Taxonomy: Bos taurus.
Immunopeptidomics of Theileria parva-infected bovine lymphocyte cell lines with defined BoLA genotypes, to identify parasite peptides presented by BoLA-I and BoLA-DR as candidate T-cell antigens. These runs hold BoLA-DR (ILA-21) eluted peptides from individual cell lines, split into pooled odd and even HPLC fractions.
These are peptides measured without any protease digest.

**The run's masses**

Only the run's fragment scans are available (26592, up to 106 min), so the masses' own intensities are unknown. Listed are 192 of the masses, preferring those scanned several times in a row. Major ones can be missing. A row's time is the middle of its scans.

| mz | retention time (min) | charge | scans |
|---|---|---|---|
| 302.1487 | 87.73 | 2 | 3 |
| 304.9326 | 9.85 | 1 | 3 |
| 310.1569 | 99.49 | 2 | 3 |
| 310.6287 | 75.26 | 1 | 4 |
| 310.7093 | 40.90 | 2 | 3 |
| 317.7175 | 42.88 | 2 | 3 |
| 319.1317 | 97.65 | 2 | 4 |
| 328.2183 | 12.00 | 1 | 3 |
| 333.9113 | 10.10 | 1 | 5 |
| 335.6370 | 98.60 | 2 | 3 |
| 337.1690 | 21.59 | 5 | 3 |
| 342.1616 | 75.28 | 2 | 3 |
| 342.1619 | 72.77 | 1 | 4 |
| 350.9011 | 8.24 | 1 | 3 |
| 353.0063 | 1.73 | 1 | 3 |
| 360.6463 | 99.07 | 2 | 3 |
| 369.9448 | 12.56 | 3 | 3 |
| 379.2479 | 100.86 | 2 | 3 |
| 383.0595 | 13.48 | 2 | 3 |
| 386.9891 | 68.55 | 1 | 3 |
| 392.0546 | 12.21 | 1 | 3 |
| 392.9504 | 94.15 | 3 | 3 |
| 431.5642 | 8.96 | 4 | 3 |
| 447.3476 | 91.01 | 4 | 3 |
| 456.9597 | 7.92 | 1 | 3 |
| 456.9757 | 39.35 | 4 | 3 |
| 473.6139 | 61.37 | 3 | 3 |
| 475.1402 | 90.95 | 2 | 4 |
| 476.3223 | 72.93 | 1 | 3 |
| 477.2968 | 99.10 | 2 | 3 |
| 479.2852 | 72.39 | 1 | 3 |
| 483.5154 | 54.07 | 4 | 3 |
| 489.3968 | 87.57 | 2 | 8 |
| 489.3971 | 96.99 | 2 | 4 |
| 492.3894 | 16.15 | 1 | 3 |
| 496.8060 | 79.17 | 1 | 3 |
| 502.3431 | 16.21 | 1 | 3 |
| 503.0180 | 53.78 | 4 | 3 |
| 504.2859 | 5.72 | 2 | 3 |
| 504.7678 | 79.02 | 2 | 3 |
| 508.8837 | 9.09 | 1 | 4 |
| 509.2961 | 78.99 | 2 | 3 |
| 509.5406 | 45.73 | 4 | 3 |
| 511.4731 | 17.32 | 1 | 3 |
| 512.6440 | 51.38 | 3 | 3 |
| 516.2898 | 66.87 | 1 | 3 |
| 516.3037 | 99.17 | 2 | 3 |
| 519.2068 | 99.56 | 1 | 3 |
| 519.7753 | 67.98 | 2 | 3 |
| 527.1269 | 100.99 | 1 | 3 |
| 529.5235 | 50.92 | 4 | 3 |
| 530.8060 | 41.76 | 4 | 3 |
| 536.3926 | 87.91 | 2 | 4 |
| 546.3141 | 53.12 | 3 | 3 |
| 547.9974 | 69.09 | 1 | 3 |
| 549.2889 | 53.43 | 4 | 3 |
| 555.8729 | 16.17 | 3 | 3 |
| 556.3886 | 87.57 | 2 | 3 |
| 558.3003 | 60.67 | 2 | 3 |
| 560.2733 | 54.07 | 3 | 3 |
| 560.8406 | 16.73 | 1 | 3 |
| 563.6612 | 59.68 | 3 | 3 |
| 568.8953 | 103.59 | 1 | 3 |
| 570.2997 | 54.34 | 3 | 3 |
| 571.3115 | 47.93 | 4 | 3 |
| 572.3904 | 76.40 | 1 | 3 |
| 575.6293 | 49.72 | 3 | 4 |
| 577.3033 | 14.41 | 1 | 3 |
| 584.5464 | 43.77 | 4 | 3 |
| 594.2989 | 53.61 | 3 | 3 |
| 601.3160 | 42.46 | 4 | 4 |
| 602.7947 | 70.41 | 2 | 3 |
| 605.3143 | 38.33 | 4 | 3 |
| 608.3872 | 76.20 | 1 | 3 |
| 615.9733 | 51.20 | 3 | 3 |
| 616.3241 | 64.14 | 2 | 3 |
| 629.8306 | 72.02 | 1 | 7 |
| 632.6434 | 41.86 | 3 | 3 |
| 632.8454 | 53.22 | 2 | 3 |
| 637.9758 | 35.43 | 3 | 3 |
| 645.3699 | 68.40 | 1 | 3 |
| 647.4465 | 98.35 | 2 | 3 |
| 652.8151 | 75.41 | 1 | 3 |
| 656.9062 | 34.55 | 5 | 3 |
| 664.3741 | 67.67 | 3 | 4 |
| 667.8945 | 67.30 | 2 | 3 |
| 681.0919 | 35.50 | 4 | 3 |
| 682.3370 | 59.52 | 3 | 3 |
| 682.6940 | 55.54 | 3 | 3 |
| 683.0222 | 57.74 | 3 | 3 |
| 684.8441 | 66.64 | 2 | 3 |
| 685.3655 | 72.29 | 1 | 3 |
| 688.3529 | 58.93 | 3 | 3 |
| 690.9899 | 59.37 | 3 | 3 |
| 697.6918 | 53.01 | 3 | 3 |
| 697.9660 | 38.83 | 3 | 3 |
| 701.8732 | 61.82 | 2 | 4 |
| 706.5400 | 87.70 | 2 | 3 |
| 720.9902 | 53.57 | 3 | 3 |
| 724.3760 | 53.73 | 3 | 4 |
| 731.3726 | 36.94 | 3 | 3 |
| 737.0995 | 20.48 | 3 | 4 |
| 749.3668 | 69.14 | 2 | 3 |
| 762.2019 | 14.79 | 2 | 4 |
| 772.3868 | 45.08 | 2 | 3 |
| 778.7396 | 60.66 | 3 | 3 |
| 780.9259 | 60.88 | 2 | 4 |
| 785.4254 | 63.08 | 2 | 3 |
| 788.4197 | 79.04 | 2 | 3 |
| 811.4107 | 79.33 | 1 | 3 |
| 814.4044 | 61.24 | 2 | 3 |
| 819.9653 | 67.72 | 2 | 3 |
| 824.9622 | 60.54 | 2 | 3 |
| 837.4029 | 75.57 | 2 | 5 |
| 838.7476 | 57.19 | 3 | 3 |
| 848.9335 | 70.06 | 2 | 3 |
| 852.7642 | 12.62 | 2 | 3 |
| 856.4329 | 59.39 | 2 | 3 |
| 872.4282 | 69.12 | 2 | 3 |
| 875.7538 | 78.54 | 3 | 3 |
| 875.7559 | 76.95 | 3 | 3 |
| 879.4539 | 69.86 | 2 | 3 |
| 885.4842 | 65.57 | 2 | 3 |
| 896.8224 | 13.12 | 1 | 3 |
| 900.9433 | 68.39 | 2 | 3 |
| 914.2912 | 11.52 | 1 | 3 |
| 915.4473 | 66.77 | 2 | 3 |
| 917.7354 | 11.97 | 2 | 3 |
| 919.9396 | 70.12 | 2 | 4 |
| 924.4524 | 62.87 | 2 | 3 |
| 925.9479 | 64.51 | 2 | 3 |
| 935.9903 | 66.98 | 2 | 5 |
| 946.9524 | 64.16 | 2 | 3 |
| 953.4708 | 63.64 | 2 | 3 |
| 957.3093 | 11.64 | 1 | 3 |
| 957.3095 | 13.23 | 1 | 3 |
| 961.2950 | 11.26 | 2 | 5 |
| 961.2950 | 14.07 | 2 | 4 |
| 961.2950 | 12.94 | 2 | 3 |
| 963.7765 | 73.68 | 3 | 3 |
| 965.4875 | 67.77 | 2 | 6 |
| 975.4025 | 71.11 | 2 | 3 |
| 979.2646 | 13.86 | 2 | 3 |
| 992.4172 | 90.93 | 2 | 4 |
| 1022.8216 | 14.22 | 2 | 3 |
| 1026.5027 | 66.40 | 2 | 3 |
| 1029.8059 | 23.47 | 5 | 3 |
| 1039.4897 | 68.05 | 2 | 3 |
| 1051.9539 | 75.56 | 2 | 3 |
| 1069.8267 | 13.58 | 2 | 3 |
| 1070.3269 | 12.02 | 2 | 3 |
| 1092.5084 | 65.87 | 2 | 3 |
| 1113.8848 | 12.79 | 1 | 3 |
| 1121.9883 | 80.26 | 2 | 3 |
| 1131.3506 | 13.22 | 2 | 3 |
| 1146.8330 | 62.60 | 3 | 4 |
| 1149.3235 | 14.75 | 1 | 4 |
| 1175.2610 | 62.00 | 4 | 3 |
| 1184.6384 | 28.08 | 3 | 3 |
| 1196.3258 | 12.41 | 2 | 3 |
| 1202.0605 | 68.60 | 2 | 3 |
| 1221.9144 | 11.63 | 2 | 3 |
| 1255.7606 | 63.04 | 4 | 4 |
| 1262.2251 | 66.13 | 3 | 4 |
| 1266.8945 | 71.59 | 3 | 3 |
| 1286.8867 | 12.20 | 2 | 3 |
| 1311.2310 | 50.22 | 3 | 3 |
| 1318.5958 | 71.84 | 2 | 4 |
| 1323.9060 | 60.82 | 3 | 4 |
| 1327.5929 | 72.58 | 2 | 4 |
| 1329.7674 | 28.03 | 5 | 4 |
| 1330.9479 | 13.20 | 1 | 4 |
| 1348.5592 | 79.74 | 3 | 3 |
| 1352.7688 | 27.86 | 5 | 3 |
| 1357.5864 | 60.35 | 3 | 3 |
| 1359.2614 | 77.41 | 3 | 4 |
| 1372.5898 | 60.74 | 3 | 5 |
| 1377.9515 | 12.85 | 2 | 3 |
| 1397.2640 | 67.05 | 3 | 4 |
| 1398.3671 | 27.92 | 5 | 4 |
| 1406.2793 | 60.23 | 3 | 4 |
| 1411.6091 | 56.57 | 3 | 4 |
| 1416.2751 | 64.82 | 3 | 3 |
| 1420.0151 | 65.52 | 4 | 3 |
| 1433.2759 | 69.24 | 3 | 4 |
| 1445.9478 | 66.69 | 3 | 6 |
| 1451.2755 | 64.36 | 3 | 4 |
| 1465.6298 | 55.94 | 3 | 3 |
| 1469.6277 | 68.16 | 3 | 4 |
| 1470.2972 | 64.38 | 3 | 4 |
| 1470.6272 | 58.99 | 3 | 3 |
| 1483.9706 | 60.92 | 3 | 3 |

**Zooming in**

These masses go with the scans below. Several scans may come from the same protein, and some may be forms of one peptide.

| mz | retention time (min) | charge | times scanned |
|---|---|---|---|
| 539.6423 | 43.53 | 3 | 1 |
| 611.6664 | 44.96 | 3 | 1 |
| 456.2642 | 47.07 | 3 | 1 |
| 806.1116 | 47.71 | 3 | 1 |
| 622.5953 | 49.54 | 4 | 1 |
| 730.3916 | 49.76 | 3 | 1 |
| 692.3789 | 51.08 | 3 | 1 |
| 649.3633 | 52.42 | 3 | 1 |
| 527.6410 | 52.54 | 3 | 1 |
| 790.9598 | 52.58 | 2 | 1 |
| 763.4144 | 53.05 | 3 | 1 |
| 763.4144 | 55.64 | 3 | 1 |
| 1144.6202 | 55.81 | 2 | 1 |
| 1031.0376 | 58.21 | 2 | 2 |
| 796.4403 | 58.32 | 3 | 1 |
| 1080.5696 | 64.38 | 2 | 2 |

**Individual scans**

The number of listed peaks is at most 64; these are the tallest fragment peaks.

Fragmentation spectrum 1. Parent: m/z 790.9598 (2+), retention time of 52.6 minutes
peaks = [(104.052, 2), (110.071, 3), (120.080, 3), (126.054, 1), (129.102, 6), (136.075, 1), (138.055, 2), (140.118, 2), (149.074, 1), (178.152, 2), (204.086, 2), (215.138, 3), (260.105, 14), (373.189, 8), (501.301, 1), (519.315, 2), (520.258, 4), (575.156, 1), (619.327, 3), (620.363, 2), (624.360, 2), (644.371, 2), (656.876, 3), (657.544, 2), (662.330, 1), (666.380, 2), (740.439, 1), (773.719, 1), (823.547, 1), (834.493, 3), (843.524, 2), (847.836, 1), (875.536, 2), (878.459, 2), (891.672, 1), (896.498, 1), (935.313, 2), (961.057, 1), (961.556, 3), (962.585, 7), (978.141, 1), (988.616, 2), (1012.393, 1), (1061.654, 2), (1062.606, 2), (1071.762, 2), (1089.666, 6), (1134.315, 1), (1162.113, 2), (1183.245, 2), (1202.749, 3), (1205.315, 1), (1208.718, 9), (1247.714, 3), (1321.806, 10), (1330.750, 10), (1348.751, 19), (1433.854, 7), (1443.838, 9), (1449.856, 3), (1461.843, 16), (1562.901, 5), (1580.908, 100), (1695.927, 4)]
Interpretation: MQIFVKTLTGKTIT
Match confidence: 0.99
Interpreted peaks:
104.052	immonium M
120.080	immonium F
215.138	y2-H2O
260.105	b2
373.189	b3
501.301	y5-H2O
519.315	y5
520.258	b4
619.327	b5
620.363	y6
624.360	b11++
666.380	b12-NH3++
834.493	y8
961.556	b8
962.585	y9
1061.654	y10
1062.606	b9
1208.718	y11
1247.714	b11
1321.806	y12
1330.750	b12-H2O
1348.751	b12
1433.854	a13
1443.838	b13-H2O
1449.856	y13
1461.843	b13
1580.908	precursor

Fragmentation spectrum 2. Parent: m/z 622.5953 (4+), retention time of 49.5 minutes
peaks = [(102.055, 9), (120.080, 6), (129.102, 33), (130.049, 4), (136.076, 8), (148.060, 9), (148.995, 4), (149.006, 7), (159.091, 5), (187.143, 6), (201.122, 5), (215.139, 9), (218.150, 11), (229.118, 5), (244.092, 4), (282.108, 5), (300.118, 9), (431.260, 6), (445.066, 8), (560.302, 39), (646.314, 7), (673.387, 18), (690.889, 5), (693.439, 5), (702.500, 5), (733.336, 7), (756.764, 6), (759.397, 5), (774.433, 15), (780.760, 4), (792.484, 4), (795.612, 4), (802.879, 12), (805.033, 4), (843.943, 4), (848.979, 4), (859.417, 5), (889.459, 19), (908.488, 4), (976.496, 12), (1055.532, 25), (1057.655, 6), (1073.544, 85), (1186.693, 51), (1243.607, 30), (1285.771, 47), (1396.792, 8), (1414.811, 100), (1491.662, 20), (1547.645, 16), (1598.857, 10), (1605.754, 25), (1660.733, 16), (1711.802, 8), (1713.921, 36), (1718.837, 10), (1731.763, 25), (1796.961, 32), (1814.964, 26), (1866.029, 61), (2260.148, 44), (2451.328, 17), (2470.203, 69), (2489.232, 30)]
Interpretation: KTLTGKTITLEVEPSDTIENVKA
Match confidence: 0.99
Interpreted peaks:
102.055	immonium E
187.143	int TL-CO
201.122	y2-NH3
215.139	int TL
218.150	y2
229.118	int EV
244.092	int EN
282.108	int PSD-H2O
300.118	int PSD
431.260	y4
560.302	y5
673.387	y6
774.433	y7
889.459	y8
976.496	y9
1055.532	y10-H2O
1057.655	b10
1073.544	y10
1186.693	b11
1285.771	b12
1396.792	b13-H2O
1414.811	b13
1713.921	b16
1796.961	b17-H2O
1814.964	b17

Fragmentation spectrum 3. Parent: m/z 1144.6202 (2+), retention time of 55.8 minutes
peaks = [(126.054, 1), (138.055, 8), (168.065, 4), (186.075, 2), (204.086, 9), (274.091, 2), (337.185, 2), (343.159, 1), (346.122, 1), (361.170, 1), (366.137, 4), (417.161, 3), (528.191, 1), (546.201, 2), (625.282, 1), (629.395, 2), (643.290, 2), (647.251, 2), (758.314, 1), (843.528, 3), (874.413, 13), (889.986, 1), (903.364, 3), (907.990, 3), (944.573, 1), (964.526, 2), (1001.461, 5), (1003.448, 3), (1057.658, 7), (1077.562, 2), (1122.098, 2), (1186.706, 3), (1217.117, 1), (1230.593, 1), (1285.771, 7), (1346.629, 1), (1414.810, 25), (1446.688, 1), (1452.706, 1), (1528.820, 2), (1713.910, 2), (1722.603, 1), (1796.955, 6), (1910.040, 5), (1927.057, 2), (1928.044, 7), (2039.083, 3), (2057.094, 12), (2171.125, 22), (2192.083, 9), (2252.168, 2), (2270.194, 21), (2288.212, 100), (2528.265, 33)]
Relative to scan 2, the neutral mass is about 199.13 Da lighter. Recurring here: scan 2's b10, b11, b12, b13 and b16. Moved by the same mass: that scan's y5 to 361.170 (y3 here), y10 to 874.413 (y8 here).
Interpretation: KTLTGKTITLEVEPSDTIENV
Match confidence: 0.99
Interpreted peaks:
343.159	y3-H2O
361.170	y3
629.395	b6
643.290	int PSDTIE
843.528	b8
874.413	y8
907.990	b17++
944.573	b9
964.526	b18++
1003.448	y9
1057.658	b10
1077.562	b20-NH3++
1186.706	b11
1285.771	b12
1414.810	b13
1713.910	b16
1796.955	b17-H2O
1910.040	b18-H2O
1928.044	b18
2039.083	b19-H2O
2057.094	b19
2171.125	b20
2288.212	precursor

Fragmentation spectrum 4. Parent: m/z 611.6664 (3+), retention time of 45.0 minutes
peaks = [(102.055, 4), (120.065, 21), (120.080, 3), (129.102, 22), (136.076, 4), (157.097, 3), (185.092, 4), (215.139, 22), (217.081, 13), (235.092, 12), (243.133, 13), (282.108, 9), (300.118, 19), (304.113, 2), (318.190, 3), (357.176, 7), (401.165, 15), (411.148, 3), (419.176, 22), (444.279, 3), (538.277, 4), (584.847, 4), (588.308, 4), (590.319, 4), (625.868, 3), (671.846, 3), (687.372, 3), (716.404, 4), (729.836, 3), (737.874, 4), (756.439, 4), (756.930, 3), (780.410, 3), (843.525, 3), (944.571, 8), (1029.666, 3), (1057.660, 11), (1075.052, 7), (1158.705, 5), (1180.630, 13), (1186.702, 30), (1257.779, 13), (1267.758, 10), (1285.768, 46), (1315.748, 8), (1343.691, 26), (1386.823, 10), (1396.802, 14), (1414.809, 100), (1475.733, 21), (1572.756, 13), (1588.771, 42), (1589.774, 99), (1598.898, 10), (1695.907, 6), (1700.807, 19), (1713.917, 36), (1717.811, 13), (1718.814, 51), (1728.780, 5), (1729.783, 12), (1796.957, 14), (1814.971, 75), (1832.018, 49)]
Compared with scan 3, this peptide measures about 455.25 Da lighter. Recurring here: scan 3's b8, b9, b10, b11, b12, b13 and b16.
Interpretation: KTLTGKTITLEVEPSDT
Match confidence: 0.99
Interpreted peaks:
102.055	y1-H2O
120.065	y1
217.081	y2-H2O
235.092	y2
282.108	int PSD-H2O
300.118	int PSD
304.113	y3-H2O
401.165	y4-H2O
419.176	y4
444.279	b4
584.847	b11-H2O++
756.439	b14++
843.525	b8
944.571	b9
1029.666	a10
1057.660	b10
1158.705	a11
1186.702	b11
1257.779	a12
1267.758	b12-H2O
1285.768	b12
1386.823	a13
1396.802	b13-H2O
1414.809	b13
1598.898	b15
1695.907	b16-H2O
1713.917	b16

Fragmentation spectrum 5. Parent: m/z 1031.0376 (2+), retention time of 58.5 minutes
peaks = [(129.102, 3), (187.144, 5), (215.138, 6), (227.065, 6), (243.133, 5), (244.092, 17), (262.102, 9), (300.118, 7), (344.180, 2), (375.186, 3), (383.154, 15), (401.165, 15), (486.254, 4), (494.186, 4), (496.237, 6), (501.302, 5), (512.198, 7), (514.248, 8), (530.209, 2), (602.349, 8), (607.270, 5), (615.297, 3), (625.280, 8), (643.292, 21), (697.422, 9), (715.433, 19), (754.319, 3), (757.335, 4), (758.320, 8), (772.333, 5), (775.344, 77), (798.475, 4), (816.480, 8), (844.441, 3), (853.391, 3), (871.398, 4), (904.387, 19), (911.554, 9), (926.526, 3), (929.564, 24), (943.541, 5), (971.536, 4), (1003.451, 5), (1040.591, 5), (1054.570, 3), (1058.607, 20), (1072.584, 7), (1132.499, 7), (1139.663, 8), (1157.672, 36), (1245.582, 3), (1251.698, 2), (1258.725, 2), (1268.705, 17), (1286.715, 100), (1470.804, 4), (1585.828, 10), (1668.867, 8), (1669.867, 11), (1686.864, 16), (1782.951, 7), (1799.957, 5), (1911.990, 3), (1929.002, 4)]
Interpretation: TLTGKTITLEVEPSDTIEN
Match confidence: 0.99
Interpreted peaks:
187.144	a2
215.138	b2
243.133	int LE
244.092	y2-H2O
262.102	y2
300.118	int PSD
344.180	int TLE
375.186	y3
401.165	int PSDT
501.302	b5
514.248	int PSDTI
602.349	b6
643.292	int PSDTIE
697.422	b7-H2O
715.433	b7
757.335	y7-H2O
758.320	y7-NH3
775.344	y7
798.475	b8-H2O
816.480	b8
904.387	y8
911.554	b9-H2O
929.564	b9
1003.451	y9
1040.591	b10-H2O
1058.607	b10
1132.499	y10
1139.663	b11-H2O
1157.672	b11
1245.582	y11
1258.725	a12
1268.705	b12-H2O
1286.715	b12
1470.804	b14
1585.828	b15
1668.867	b16-H2O
1669.867	b16-H2O 13C
1686.864	b16
1799.957	b17
1911.990	b18-NH3
1929.002	b18

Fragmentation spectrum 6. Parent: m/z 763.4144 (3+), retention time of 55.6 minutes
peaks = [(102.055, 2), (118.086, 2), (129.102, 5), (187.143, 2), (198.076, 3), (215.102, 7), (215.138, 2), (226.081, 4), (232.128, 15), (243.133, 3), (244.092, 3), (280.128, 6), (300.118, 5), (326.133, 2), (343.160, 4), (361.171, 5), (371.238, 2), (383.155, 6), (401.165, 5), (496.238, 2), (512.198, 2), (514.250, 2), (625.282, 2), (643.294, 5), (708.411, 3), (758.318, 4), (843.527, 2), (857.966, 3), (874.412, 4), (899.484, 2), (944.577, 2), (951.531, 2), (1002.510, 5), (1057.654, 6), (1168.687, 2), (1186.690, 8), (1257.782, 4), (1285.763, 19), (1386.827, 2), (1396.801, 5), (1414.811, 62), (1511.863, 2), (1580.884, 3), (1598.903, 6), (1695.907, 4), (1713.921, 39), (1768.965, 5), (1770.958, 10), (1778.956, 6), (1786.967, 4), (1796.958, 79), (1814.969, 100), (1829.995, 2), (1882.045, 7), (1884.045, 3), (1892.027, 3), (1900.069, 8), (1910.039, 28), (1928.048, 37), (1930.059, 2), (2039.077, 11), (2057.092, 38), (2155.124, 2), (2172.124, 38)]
The same neutral mass as scan 3, at another charge and at about the same time. Recurring here: that scan's b11, b12, b13, b16, b18, b19, y3 and y8.
Interpretation: KTLTGKTITLEVEPSDTIENV
Match confidence: 0.99
Interpreted peaks:
102.055	immonium E
118.086	y1
187.143	int TL-CO
215.102	y2-NH3
215.138	int TL
226.081	int EN-H2O
232.128	y2
243.133	int LE
244.092	int EN
300.118	int PSD
343.160	y3-H2O
361.171	y3
401.165	int PSDT
514.250	int PSDTI
643.294	int PSDTIE
843.527	b8
874.412	y8
944.577	b9
1057.654	b10
1168.687	b11-H2O
1186.690	b11
1257.782	a12
1285.763	b12
1396.801	b13-H2O
1414.811	b13
1511.863	b14
1580.884	b15-H2O
1598.903	b15
1695.907	b16-H2O
1713.921	b16
1786.967	a17
1796.958	b17-H2O
1814.969	b17
1900.069	a18
1910.039	b18-H2O
1928.048	b18
2039.077	b19-H2O
2057.092	b19

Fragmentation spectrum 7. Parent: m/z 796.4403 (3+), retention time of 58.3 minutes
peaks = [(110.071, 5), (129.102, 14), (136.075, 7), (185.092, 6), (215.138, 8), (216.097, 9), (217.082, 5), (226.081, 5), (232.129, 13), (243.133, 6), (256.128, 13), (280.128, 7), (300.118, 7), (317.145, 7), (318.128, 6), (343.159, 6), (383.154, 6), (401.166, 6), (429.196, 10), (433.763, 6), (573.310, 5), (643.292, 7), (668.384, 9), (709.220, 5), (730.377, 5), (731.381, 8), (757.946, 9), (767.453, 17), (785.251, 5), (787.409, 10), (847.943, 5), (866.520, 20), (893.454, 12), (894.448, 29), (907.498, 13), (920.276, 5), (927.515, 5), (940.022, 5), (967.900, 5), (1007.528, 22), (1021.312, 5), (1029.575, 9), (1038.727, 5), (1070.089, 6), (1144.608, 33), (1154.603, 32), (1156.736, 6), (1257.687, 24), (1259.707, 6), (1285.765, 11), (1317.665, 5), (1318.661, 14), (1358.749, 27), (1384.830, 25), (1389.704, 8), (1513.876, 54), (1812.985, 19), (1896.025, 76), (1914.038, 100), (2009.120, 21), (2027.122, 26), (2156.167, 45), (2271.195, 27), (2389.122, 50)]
Compared with scan 3, this peptide measures about 99.07 Da heavier. Moved by the same mass: scan 3's b10 to 1156.736 (b11 here), b11 to 1285.765 (b12 here), b12 to 1384.830 (b13 here), b13 to 1513.876 (b14 here), b16 to 1812.985 (b17 here).
Interpretation: VKTLTGKTITLEVEPSDTIENV
Match confidence: 0.90
Interpreted peaks:
185.092	int PS
215.138	int TL
217.082	int DT
232.129	y2
243.133	int LE
300.118	int PSD
343.159	y3-H2O
401.166	int PSDT
643.292	int PSDTIE
1144.608	y21++
1156.736	b11
1285.765	b12
1384.830	b13
1513.876	b14
1812.985	b17
1896.025	b18-H2O
1914.038	b18
2009.120	b19-H2O
2027.122	b19
2156.167	b20
2271.195	y21-NH3

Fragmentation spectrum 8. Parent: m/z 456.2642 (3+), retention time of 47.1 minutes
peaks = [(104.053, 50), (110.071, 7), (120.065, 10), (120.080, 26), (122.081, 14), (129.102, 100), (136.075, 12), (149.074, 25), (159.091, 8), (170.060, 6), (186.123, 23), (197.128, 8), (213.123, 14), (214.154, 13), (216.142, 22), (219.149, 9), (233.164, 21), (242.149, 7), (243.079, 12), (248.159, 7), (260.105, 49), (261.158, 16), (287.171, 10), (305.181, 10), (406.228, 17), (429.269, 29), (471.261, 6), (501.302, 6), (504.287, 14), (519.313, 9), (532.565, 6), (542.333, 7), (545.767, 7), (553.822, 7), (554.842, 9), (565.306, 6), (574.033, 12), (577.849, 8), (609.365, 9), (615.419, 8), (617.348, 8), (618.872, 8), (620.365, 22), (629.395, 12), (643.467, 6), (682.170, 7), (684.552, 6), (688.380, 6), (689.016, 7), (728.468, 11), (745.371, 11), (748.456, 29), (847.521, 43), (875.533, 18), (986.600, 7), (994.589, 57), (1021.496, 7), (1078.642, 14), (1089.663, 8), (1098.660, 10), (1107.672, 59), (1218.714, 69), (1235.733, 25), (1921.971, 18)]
Compared with scan 1, the neutral mass is about 214.13 Da lighter. Recurring here: that scan's b2. Moved by the same mass: that scan's y5 to 305.181 (y3 here), y6 to 406.228 (y4 here), y8 to 620.365 (y6 here), y9 to 748.456 (y7 here), y10 to 847.521 (y8 here).
Interpretation: MQIFVKTLTGKT
Match confidence: 0.99
Interpreted peaks:
104.053	immonium M
120.065	y1
120.080	immonium F
186.123	int GK
214.154	int QI-CO
233.164	int IF-CO
242.149	int QI
243.079	b2-NH3
248.159	y2
260.105	b2
261.158	int IF
287.171	y3-H2O
305.181	y3
406.228	y4
501.302	y5-H2O
519.313	y5
609.365	y11-H2O++
620.365	y6
748.456	y7
847.521	y8
994.589	y9
1089.663	y10-H2O
1107.672	y10
1218.714	y11-NH3
1235.733	y11

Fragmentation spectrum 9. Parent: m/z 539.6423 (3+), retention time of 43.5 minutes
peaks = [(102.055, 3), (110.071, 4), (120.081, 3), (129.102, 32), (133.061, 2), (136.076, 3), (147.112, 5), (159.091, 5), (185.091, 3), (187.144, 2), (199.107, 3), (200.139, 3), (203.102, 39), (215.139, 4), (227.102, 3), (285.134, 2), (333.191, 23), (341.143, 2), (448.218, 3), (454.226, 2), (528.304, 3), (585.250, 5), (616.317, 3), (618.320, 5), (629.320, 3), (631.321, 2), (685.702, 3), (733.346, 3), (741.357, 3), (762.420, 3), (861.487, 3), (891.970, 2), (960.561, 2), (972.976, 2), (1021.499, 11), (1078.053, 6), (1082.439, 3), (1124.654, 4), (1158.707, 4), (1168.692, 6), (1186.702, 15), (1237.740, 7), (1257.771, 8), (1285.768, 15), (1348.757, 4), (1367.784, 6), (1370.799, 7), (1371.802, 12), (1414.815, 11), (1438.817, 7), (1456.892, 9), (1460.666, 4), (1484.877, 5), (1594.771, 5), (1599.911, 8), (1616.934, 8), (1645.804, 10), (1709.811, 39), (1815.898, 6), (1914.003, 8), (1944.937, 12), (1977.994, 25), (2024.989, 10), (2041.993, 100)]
Compared with scan 4, the neutral mass is about 216.07 Da lighter. Shared peaks include that scan's b11, b12 and b13. Shifted by that mass: scan 4's y4 to 203.102 (y2 here).
Interpretation: KTLTGKTITLEVEPS
Match confidence: 0.60
Interpreted peaks:
102.055	immonium E
185.091	y2-H2O
203.102	y2
629.320	y12-NH3++
1158.707	a11
1168.692	b11-H2O
1186.702	b11
1257.771	a12
1285.768	b12
1414.815	b13
Further peaks fit a co-eluting peptide: LPENLKHLKDSM(ox)DGLDWK [z=4] - y1 147.112, y2 333.191, y3 448.218, b4 454.226, y5 618.320, y6 733.346, y9 1082.439, y15 1815.898, y16 1944.937, y17 2041.993

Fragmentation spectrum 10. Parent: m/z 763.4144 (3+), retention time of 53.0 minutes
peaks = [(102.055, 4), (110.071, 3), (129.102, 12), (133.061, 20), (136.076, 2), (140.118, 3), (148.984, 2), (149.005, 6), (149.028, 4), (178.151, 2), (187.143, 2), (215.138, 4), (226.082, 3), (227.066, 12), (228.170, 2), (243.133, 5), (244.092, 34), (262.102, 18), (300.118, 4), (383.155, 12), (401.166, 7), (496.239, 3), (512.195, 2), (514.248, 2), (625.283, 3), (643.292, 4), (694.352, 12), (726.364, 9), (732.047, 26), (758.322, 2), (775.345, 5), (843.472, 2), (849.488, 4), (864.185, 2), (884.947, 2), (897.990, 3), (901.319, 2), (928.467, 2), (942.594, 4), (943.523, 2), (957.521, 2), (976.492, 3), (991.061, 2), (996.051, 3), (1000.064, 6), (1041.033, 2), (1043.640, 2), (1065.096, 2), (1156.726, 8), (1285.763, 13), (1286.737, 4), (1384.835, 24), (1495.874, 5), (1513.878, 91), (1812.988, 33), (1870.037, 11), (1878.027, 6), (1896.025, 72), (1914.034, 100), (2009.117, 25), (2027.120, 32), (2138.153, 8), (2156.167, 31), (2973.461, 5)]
Against scan 7, the neutral mass is about 99.08 Da lighter. Recurring here: that scan's b11, b12, b13, b14, b17, b18, b19 and b20.
Interpretation: VKTLTGKTITLEVEPSDTIEN
Match confidence: 0.99
Interpreted peaks:
102.055	immonium E
133.061	y1
187.143	int TL-CO
215.138	int TL
228.170	b2
243.133	int LE
244.092	y2-H2O
262.102	y2
300.118	int PSD
401.166	int PSDT
514.248	int PSDTI
643.292	int PSDTIE
758.322	y7-NH3
775.345	y7
849.488	b16++
897.990	b17-H2O++
942.594	b9
957.521	b18++
1043.640	b10
1156.726	b11
1285.763	b12
1384.835	b13
1495.874	b14-H2O
1513.878	b14
1812.988	b17
1896.025	b18-H2O
1914.034	b18
2009.117	b19-H2O
2027.120	b19
2138.153	b20-H2O
2156.167	b20

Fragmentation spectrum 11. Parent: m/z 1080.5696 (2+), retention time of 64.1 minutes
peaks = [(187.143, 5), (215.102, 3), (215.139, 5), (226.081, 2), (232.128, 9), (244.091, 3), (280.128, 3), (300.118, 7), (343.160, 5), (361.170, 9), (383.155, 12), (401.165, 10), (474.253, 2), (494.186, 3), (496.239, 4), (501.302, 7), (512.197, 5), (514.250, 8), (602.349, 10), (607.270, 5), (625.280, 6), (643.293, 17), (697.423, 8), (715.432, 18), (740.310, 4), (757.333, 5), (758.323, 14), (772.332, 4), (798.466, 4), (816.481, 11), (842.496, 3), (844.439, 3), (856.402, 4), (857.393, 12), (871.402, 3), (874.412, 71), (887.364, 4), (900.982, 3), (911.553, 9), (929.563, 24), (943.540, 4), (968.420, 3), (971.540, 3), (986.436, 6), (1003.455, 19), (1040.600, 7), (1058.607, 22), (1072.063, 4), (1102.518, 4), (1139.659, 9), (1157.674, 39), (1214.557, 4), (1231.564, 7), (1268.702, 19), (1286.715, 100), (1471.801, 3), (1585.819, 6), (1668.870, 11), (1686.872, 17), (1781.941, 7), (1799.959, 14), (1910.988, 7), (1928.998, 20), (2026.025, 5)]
Compared with scan 5, the neutral mass is about 99.06 Da heavier. Recurring here: that scan's b9, b10, b11, b12, b15, b16, b17 and b18. Moved by the same mass: scan 5's y2 to 361.170 (y3 here), y3 to 474.253 (y4 here), y7 to 874.412 (y8 here), y8 to 1003.455 (y9 here), y9 to 1102.518 (y10 here).
Interpretation: TLTGKTITLEVEPSDTIENV
Match confidence: 0.99
Interpreted peaks:
187.143	a2
215.102	y2-NH3
215.139	b2
226.081	int EN-H2O
232.128	y2
244.091	int EN
300.118	int PSD
343.160	y3-H2O
361.170	y3
401.165	int PSDT
474.253	y4
501.302	b5
514.250	int PSDTI
602.349	b6
643.293	int PSDTIE
697.423	b7-H2O
715.432	b7
798.466	b8-H2O
816.481	b8
856.402	y8-H2O
857.393	y8-NH3
874.412	y8
911.553	b9-H2O
929.563	b9
986.436	y9-NH3
1003.455	y9
1040.600	b10-H2O
1058.607	b10
1102.518	y10
1139.659	b11-H2O
1157.674	b11
1231.564	y11
1268.702	b12-H2O
1286.715	b12
1585.819	b15
1668.870	b16-H2O
1686.872	b16
1781.941	b17-H2O
1799.959	b17
1910.988	b18-H2O
1928.998	b18
2026.025	b19-NH3

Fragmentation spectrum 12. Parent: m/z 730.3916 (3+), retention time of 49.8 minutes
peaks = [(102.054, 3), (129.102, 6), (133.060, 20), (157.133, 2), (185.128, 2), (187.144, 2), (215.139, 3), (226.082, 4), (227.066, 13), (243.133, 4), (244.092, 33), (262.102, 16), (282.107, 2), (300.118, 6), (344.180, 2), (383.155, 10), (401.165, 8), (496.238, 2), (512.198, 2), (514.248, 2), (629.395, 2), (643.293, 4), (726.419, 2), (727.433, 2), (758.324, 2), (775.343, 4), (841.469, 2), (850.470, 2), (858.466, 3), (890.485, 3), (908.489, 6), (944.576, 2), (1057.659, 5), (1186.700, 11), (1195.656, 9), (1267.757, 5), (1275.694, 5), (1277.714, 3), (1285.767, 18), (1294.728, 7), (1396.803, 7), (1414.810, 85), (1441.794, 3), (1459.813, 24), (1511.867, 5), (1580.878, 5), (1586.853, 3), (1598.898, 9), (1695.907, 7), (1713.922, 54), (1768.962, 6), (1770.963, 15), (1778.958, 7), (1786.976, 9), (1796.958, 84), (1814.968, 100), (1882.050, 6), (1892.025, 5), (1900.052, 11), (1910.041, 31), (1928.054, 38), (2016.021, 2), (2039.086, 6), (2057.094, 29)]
Compared with scan 6, the neutral mass is about 99.07 Da lighter. Shared peaks include that scan's b12, b13, b14, b15, b16, b17, b18 and b19. Moved by the same mass: scan 6's y2 to 133.060 (y1 here), y3 to 262.102 (y2 here), y8 to 775.343 (y7 here).
Interpretation: KTLTGKTITLEVEPSDTIEN
Match confidence: 0.99
Interpreted peaks:
102.054	immonium E
133.060	y1
187.144	int TL-CO
215.139	int TL
243.133	int LE
244.092	y2-H2O
262.102	y2
282.107	int PSD-H2O
300.118	int PSD
344.180	int TLE
401.165	int PSDT
514.248	int PSDTI
629.395	b6
643.293	int PSDTIE
758.324	y7-NH3
775.343	y7
944.576	b9
1057.659	b10
1186.700	b11
1267.757	b12-H2O
1285.767	b12
1396.803	b13-H2O
1414.810	b13
1511.867	b14
1580.878	b15-H2O
1598.898	b15
1695.907	b16-H2O
1713.922	b16
1786.976	a17
1796.958	b17-H2O
1814.968	b17
1900.052	a18
1910.041	b18-H2O
1928.054	b18
2039.086	b19-H2O
2057.094	b19

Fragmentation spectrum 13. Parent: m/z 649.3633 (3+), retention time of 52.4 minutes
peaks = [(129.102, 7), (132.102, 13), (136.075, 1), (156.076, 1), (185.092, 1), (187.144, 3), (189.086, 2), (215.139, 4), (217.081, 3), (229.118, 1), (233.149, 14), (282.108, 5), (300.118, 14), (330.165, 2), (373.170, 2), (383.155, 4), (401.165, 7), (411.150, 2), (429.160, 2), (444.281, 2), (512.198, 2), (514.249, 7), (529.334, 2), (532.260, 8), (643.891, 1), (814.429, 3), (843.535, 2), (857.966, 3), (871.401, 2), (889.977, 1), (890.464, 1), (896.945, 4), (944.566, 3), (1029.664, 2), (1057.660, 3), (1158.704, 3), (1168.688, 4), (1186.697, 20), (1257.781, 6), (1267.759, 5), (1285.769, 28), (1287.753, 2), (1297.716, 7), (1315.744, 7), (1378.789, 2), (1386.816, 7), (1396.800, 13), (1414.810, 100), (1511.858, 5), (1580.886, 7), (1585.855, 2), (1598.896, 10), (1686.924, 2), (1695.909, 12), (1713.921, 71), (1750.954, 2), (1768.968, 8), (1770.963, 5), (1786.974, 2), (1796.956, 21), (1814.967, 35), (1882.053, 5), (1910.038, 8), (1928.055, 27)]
Relative to scan 4, this peptide measures about 113.09 Da heavier. Recurring here: scan 4's b8, b9, b10, b11, b12, b13, b15 and b16. Shifted by that mass: scan 4's y1 to 233.149 (y2 here), y4 to 532.260 (y5 here).
Interpretation: KTLTGKTITLEVEPSDTI
Match confidence: 0.99
Interpreted peaks:
132.102	y1
185.092	int PS
189.086	int DT-CO
215.139	y2-H2O
217.081	int DT
229.118	int EV
233.149	y2
282.108	int PSD-H2O
300.118	int PSD
330.165	y3-H2O
401.165	int PSDT
429.160	int EPSD
444.281	b4
514.249	y5-H2O
529.334	b10++
532.260	y5
843.535	b8
871.401	y8-H2O
944.566	b9
1029.664	a10
1057.660	b10
1158.704	a11
1168.688	b11-H2O
1186.697	b11
1257.781	a12
1267.759	b12-H2O
1285.769	b12
1386.816	a13
1396.800	b13-H2O
1414.810	b13
1511.858	b14
1580.886	b15-H2O
1598.896	b15
1695.909	b16-H2O
1713.921	b16
1786.974	a17
1796.956	b17-H2O
1814.967	b17

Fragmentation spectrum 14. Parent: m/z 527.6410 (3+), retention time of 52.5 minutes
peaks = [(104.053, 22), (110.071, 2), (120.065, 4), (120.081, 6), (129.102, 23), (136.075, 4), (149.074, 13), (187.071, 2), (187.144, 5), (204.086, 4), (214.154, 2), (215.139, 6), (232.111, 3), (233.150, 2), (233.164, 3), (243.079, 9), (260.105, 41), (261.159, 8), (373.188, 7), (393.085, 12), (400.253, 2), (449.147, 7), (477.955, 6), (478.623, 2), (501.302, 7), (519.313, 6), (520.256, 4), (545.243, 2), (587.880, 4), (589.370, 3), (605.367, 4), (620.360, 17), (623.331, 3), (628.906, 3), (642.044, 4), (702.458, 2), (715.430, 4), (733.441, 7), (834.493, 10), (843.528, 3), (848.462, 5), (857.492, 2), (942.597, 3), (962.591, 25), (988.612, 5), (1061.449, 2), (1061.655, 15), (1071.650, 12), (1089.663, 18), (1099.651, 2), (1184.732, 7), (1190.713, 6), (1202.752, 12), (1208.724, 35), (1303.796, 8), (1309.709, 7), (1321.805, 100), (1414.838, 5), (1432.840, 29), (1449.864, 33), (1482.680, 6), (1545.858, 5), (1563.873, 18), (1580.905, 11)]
The same neutral mass as scan 1, at another charge and at about the same time. Shared peaks include that scan's y5, y6, y8, y9, y10, y11, y12 and y13.
Interpretation: MQIFVKTLTGKTIT
Match confidence: 0.99
Interpreted peaks:
104.053	immonium M
120.065	y1
120.081	immonium F
215.139	y2-H2O
232.111	a2
233.150	y2
233.164	int IF-CO
243.079	b2-NH3
260.105	b2
261.159	int IF
373.188	b3
400.253	int LTGK
501.302	y5-H2O
519.313	y5
520.256	b4
620.360	y6
715.430	y7-H2O
733.441	y7
834.493	y8
848.462	b7
962.591	y9
1061.655	y10
1190.713	y11-H2O
1208.724	y11
1303.796	y12-H2O
1321.805	y12
1432.840	y13-NH3
1449.864	y13
1580.905	precursor

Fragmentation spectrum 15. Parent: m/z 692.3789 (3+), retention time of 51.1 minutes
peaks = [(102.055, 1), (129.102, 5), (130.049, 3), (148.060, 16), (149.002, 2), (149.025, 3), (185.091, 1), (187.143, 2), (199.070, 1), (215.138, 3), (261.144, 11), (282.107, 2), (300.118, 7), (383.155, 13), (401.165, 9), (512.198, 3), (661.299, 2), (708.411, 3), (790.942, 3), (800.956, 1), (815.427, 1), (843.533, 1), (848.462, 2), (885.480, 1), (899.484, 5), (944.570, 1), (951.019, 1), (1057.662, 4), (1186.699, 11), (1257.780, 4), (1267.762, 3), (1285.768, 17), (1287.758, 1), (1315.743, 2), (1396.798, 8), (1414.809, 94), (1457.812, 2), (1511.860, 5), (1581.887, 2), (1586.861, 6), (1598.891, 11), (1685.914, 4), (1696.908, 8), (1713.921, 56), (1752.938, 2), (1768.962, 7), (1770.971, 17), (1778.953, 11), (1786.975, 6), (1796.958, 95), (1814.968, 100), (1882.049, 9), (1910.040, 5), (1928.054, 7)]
Against scan 12, the neutral mass is about 114.04 Da lighter. The peaks in common include scan 12's b11, b12, b13, b14, b15, b16, b17 and b18. Moved by the same mass: that scan's y2 to 148.060 (y1 here), y7 to 661.299 (y6 here).
Interpretation: KTLTGKTITLEVEPSDTIE
Match confidence: 0.99
Interpreted peaks:
102.055	immonium E
130.049	y1-H2O
148.060	y1
185.091	int PS
187.143	int TL-CO
215.138	int TL
261.144	y2
282.107	int PSD-H2O
300.118	int PSD
401.165	int PSDT
661.299	y6
790.942	b15-H2O++
843.533	b8
848.462	b16-H2O++
944.570	b9
1057.662	b10
1186.699	b11
1257.780	a12
1267.762	b12-H2O
1285.768	b12
1396.798	b13-H2O
1414.809	b13
1511.860	b14
1598.891	b15
1696.908	b16-NH3
1713.921	b16
1786.975	a17
1796.958	b17-H2O
1814.968	b17
1910.040	b18-H2O
1928.054	b18

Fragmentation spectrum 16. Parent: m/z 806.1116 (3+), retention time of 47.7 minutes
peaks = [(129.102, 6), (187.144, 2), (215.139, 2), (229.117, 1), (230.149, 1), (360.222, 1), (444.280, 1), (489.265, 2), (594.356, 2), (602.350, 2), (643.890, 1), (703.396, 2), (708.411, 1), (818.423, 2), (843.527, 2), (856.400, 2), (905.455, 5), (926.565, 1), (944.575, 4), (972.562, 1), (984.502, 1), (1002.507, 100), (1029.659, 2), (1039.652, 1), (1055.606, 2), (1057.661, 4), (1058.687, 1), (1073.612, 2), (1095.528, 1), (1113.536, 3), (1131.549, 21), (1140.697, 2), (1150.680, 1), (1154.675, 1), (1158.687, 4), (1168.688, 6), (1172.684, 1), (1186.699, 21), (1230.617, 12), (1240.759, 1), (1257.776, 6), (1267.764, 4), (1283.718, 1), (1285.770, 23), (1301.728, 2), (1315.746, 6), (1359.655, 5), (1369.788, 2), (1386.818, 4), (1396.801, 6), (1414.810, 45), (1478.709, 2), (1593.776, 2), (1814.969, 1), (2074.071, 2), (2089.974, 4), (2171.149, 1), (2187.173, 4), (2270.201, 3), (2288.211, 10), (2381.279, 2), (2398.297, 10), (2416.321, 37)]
Relative to scan 2, the neutral mass is about 71.04 Da lighter. Shared peaks include scan 2's b10, b11, b12, b13 and b17. Moved by the same mass: scan 2's y4 to 360.222 (y3 here), y5 to 489.265 (y4 here), y6 to 602.350 (y5 here), y7 to 703.396 (y6 here), y8 to 818.423 (y7 here).
Interpretation: KTLTGKTITLEVEPSDTIENVK
Match confidence: 0.99
Interpreted peaks:
129.102	y1-H2O
187.144	int TL-CO
215.139	int TL
229.117	int EV
230.149	b2
360.222	y3
444.280	b4
489.265	y4
602.350	y5
703.396	y6
818.423	y7
843.527	b8
905.455	y8
926.565	b9-H2O
944.575	b9
984.502	y9-H2O
1002.507	y9
1029.659	a10
1039.652	b10-H2O
1057.661	b10
1113.536	y10-H2O
1131.549	y10
1168.688	b11-H2O
1186.699	b11
1230.617	y11
1257.776	a12
1267.764	b12-H2O
1285.770	b12
1359.655	y12
1386.818	a13
1396.801	b13-H2O
1414.810	b13
1814.969	b17
2074.071	y19
2171.149	b20
2187.173	y20
2270.201	b21
2288.211	y21
2416.321	precursor

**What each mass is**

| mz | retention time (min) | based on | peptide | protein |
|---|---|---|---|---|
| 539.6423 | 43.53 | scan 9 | KTLTGKTITLEVEPS (uncertain) | UBA52 (or a close relative), if the peptide is right |
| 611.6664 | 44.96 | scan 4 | KTLTGKTITLEVEPSDT | UBA52 (or a close relative) |
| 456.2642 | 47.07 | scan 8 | MQIFVKTLTGKT | UBA52 (or a close relative) |
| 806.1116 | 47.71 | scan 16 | KTLTGKTITLEVEPSDTIENVK | UBA52 (or a close relative) |
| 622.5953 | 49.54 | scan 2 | KTLTGKTITLEVEPSDTIENVKA | UBA52 (or a close relative) |
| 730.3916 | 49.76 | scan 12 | KTLTGKTITLEVEPSDTIEN | UBA52 (or a close relative) |
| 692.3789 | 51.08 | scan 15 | KTLTGKTITLEVEPSDTIE | UBA52 (or a close relative) |
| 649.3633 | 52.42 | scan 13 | KTLTGKTITLEVEPSDTI | UBA52 (or a close relative) |
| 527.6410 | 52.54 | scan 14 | MQIFVKTLTGKTIT | UBA52 (or a close relative) |
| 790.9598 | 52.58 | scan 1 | MQIFVKTLTGKTIT | UBA52 (or a close relative) |
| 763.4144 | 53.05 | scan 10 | VKTLTGKTITLEVEPSDTIEN | UBA52 (or a close relative) |
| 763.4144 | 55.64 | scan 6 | KTLTGKTITLEVEPSDTIENV | UBA52 (or a close relative) |
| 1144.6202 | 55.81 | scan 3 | KTLTGKTITLEVEPSDTIENV | UBA52 (or a close relative) |
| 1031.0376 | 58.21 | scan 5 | TLTGKTITLEVEPSDTIEN | UBA52 (or a close relative) |
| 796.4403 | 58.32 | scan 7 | VKTLTGKTITLEVEPSDTIENV | UBA52 (or a close relative) |
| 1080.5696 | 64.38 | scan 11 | TLTGKTITLEVEPSDTIENV | UBA52 (or a close relative) |

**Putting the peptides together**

- Scans 1, 2, 3, 4, 5, 6, 7, 8, 10, 11, 12, 13, 14, 15 and 16: 13 peptides of Ubiquitin-ribosomal protein eL40 fusion protein (UBA52, P63048). These scans cover residues 1-28 of its 128 residues. Each could also come from a close relative. Scan 9 may belong here too.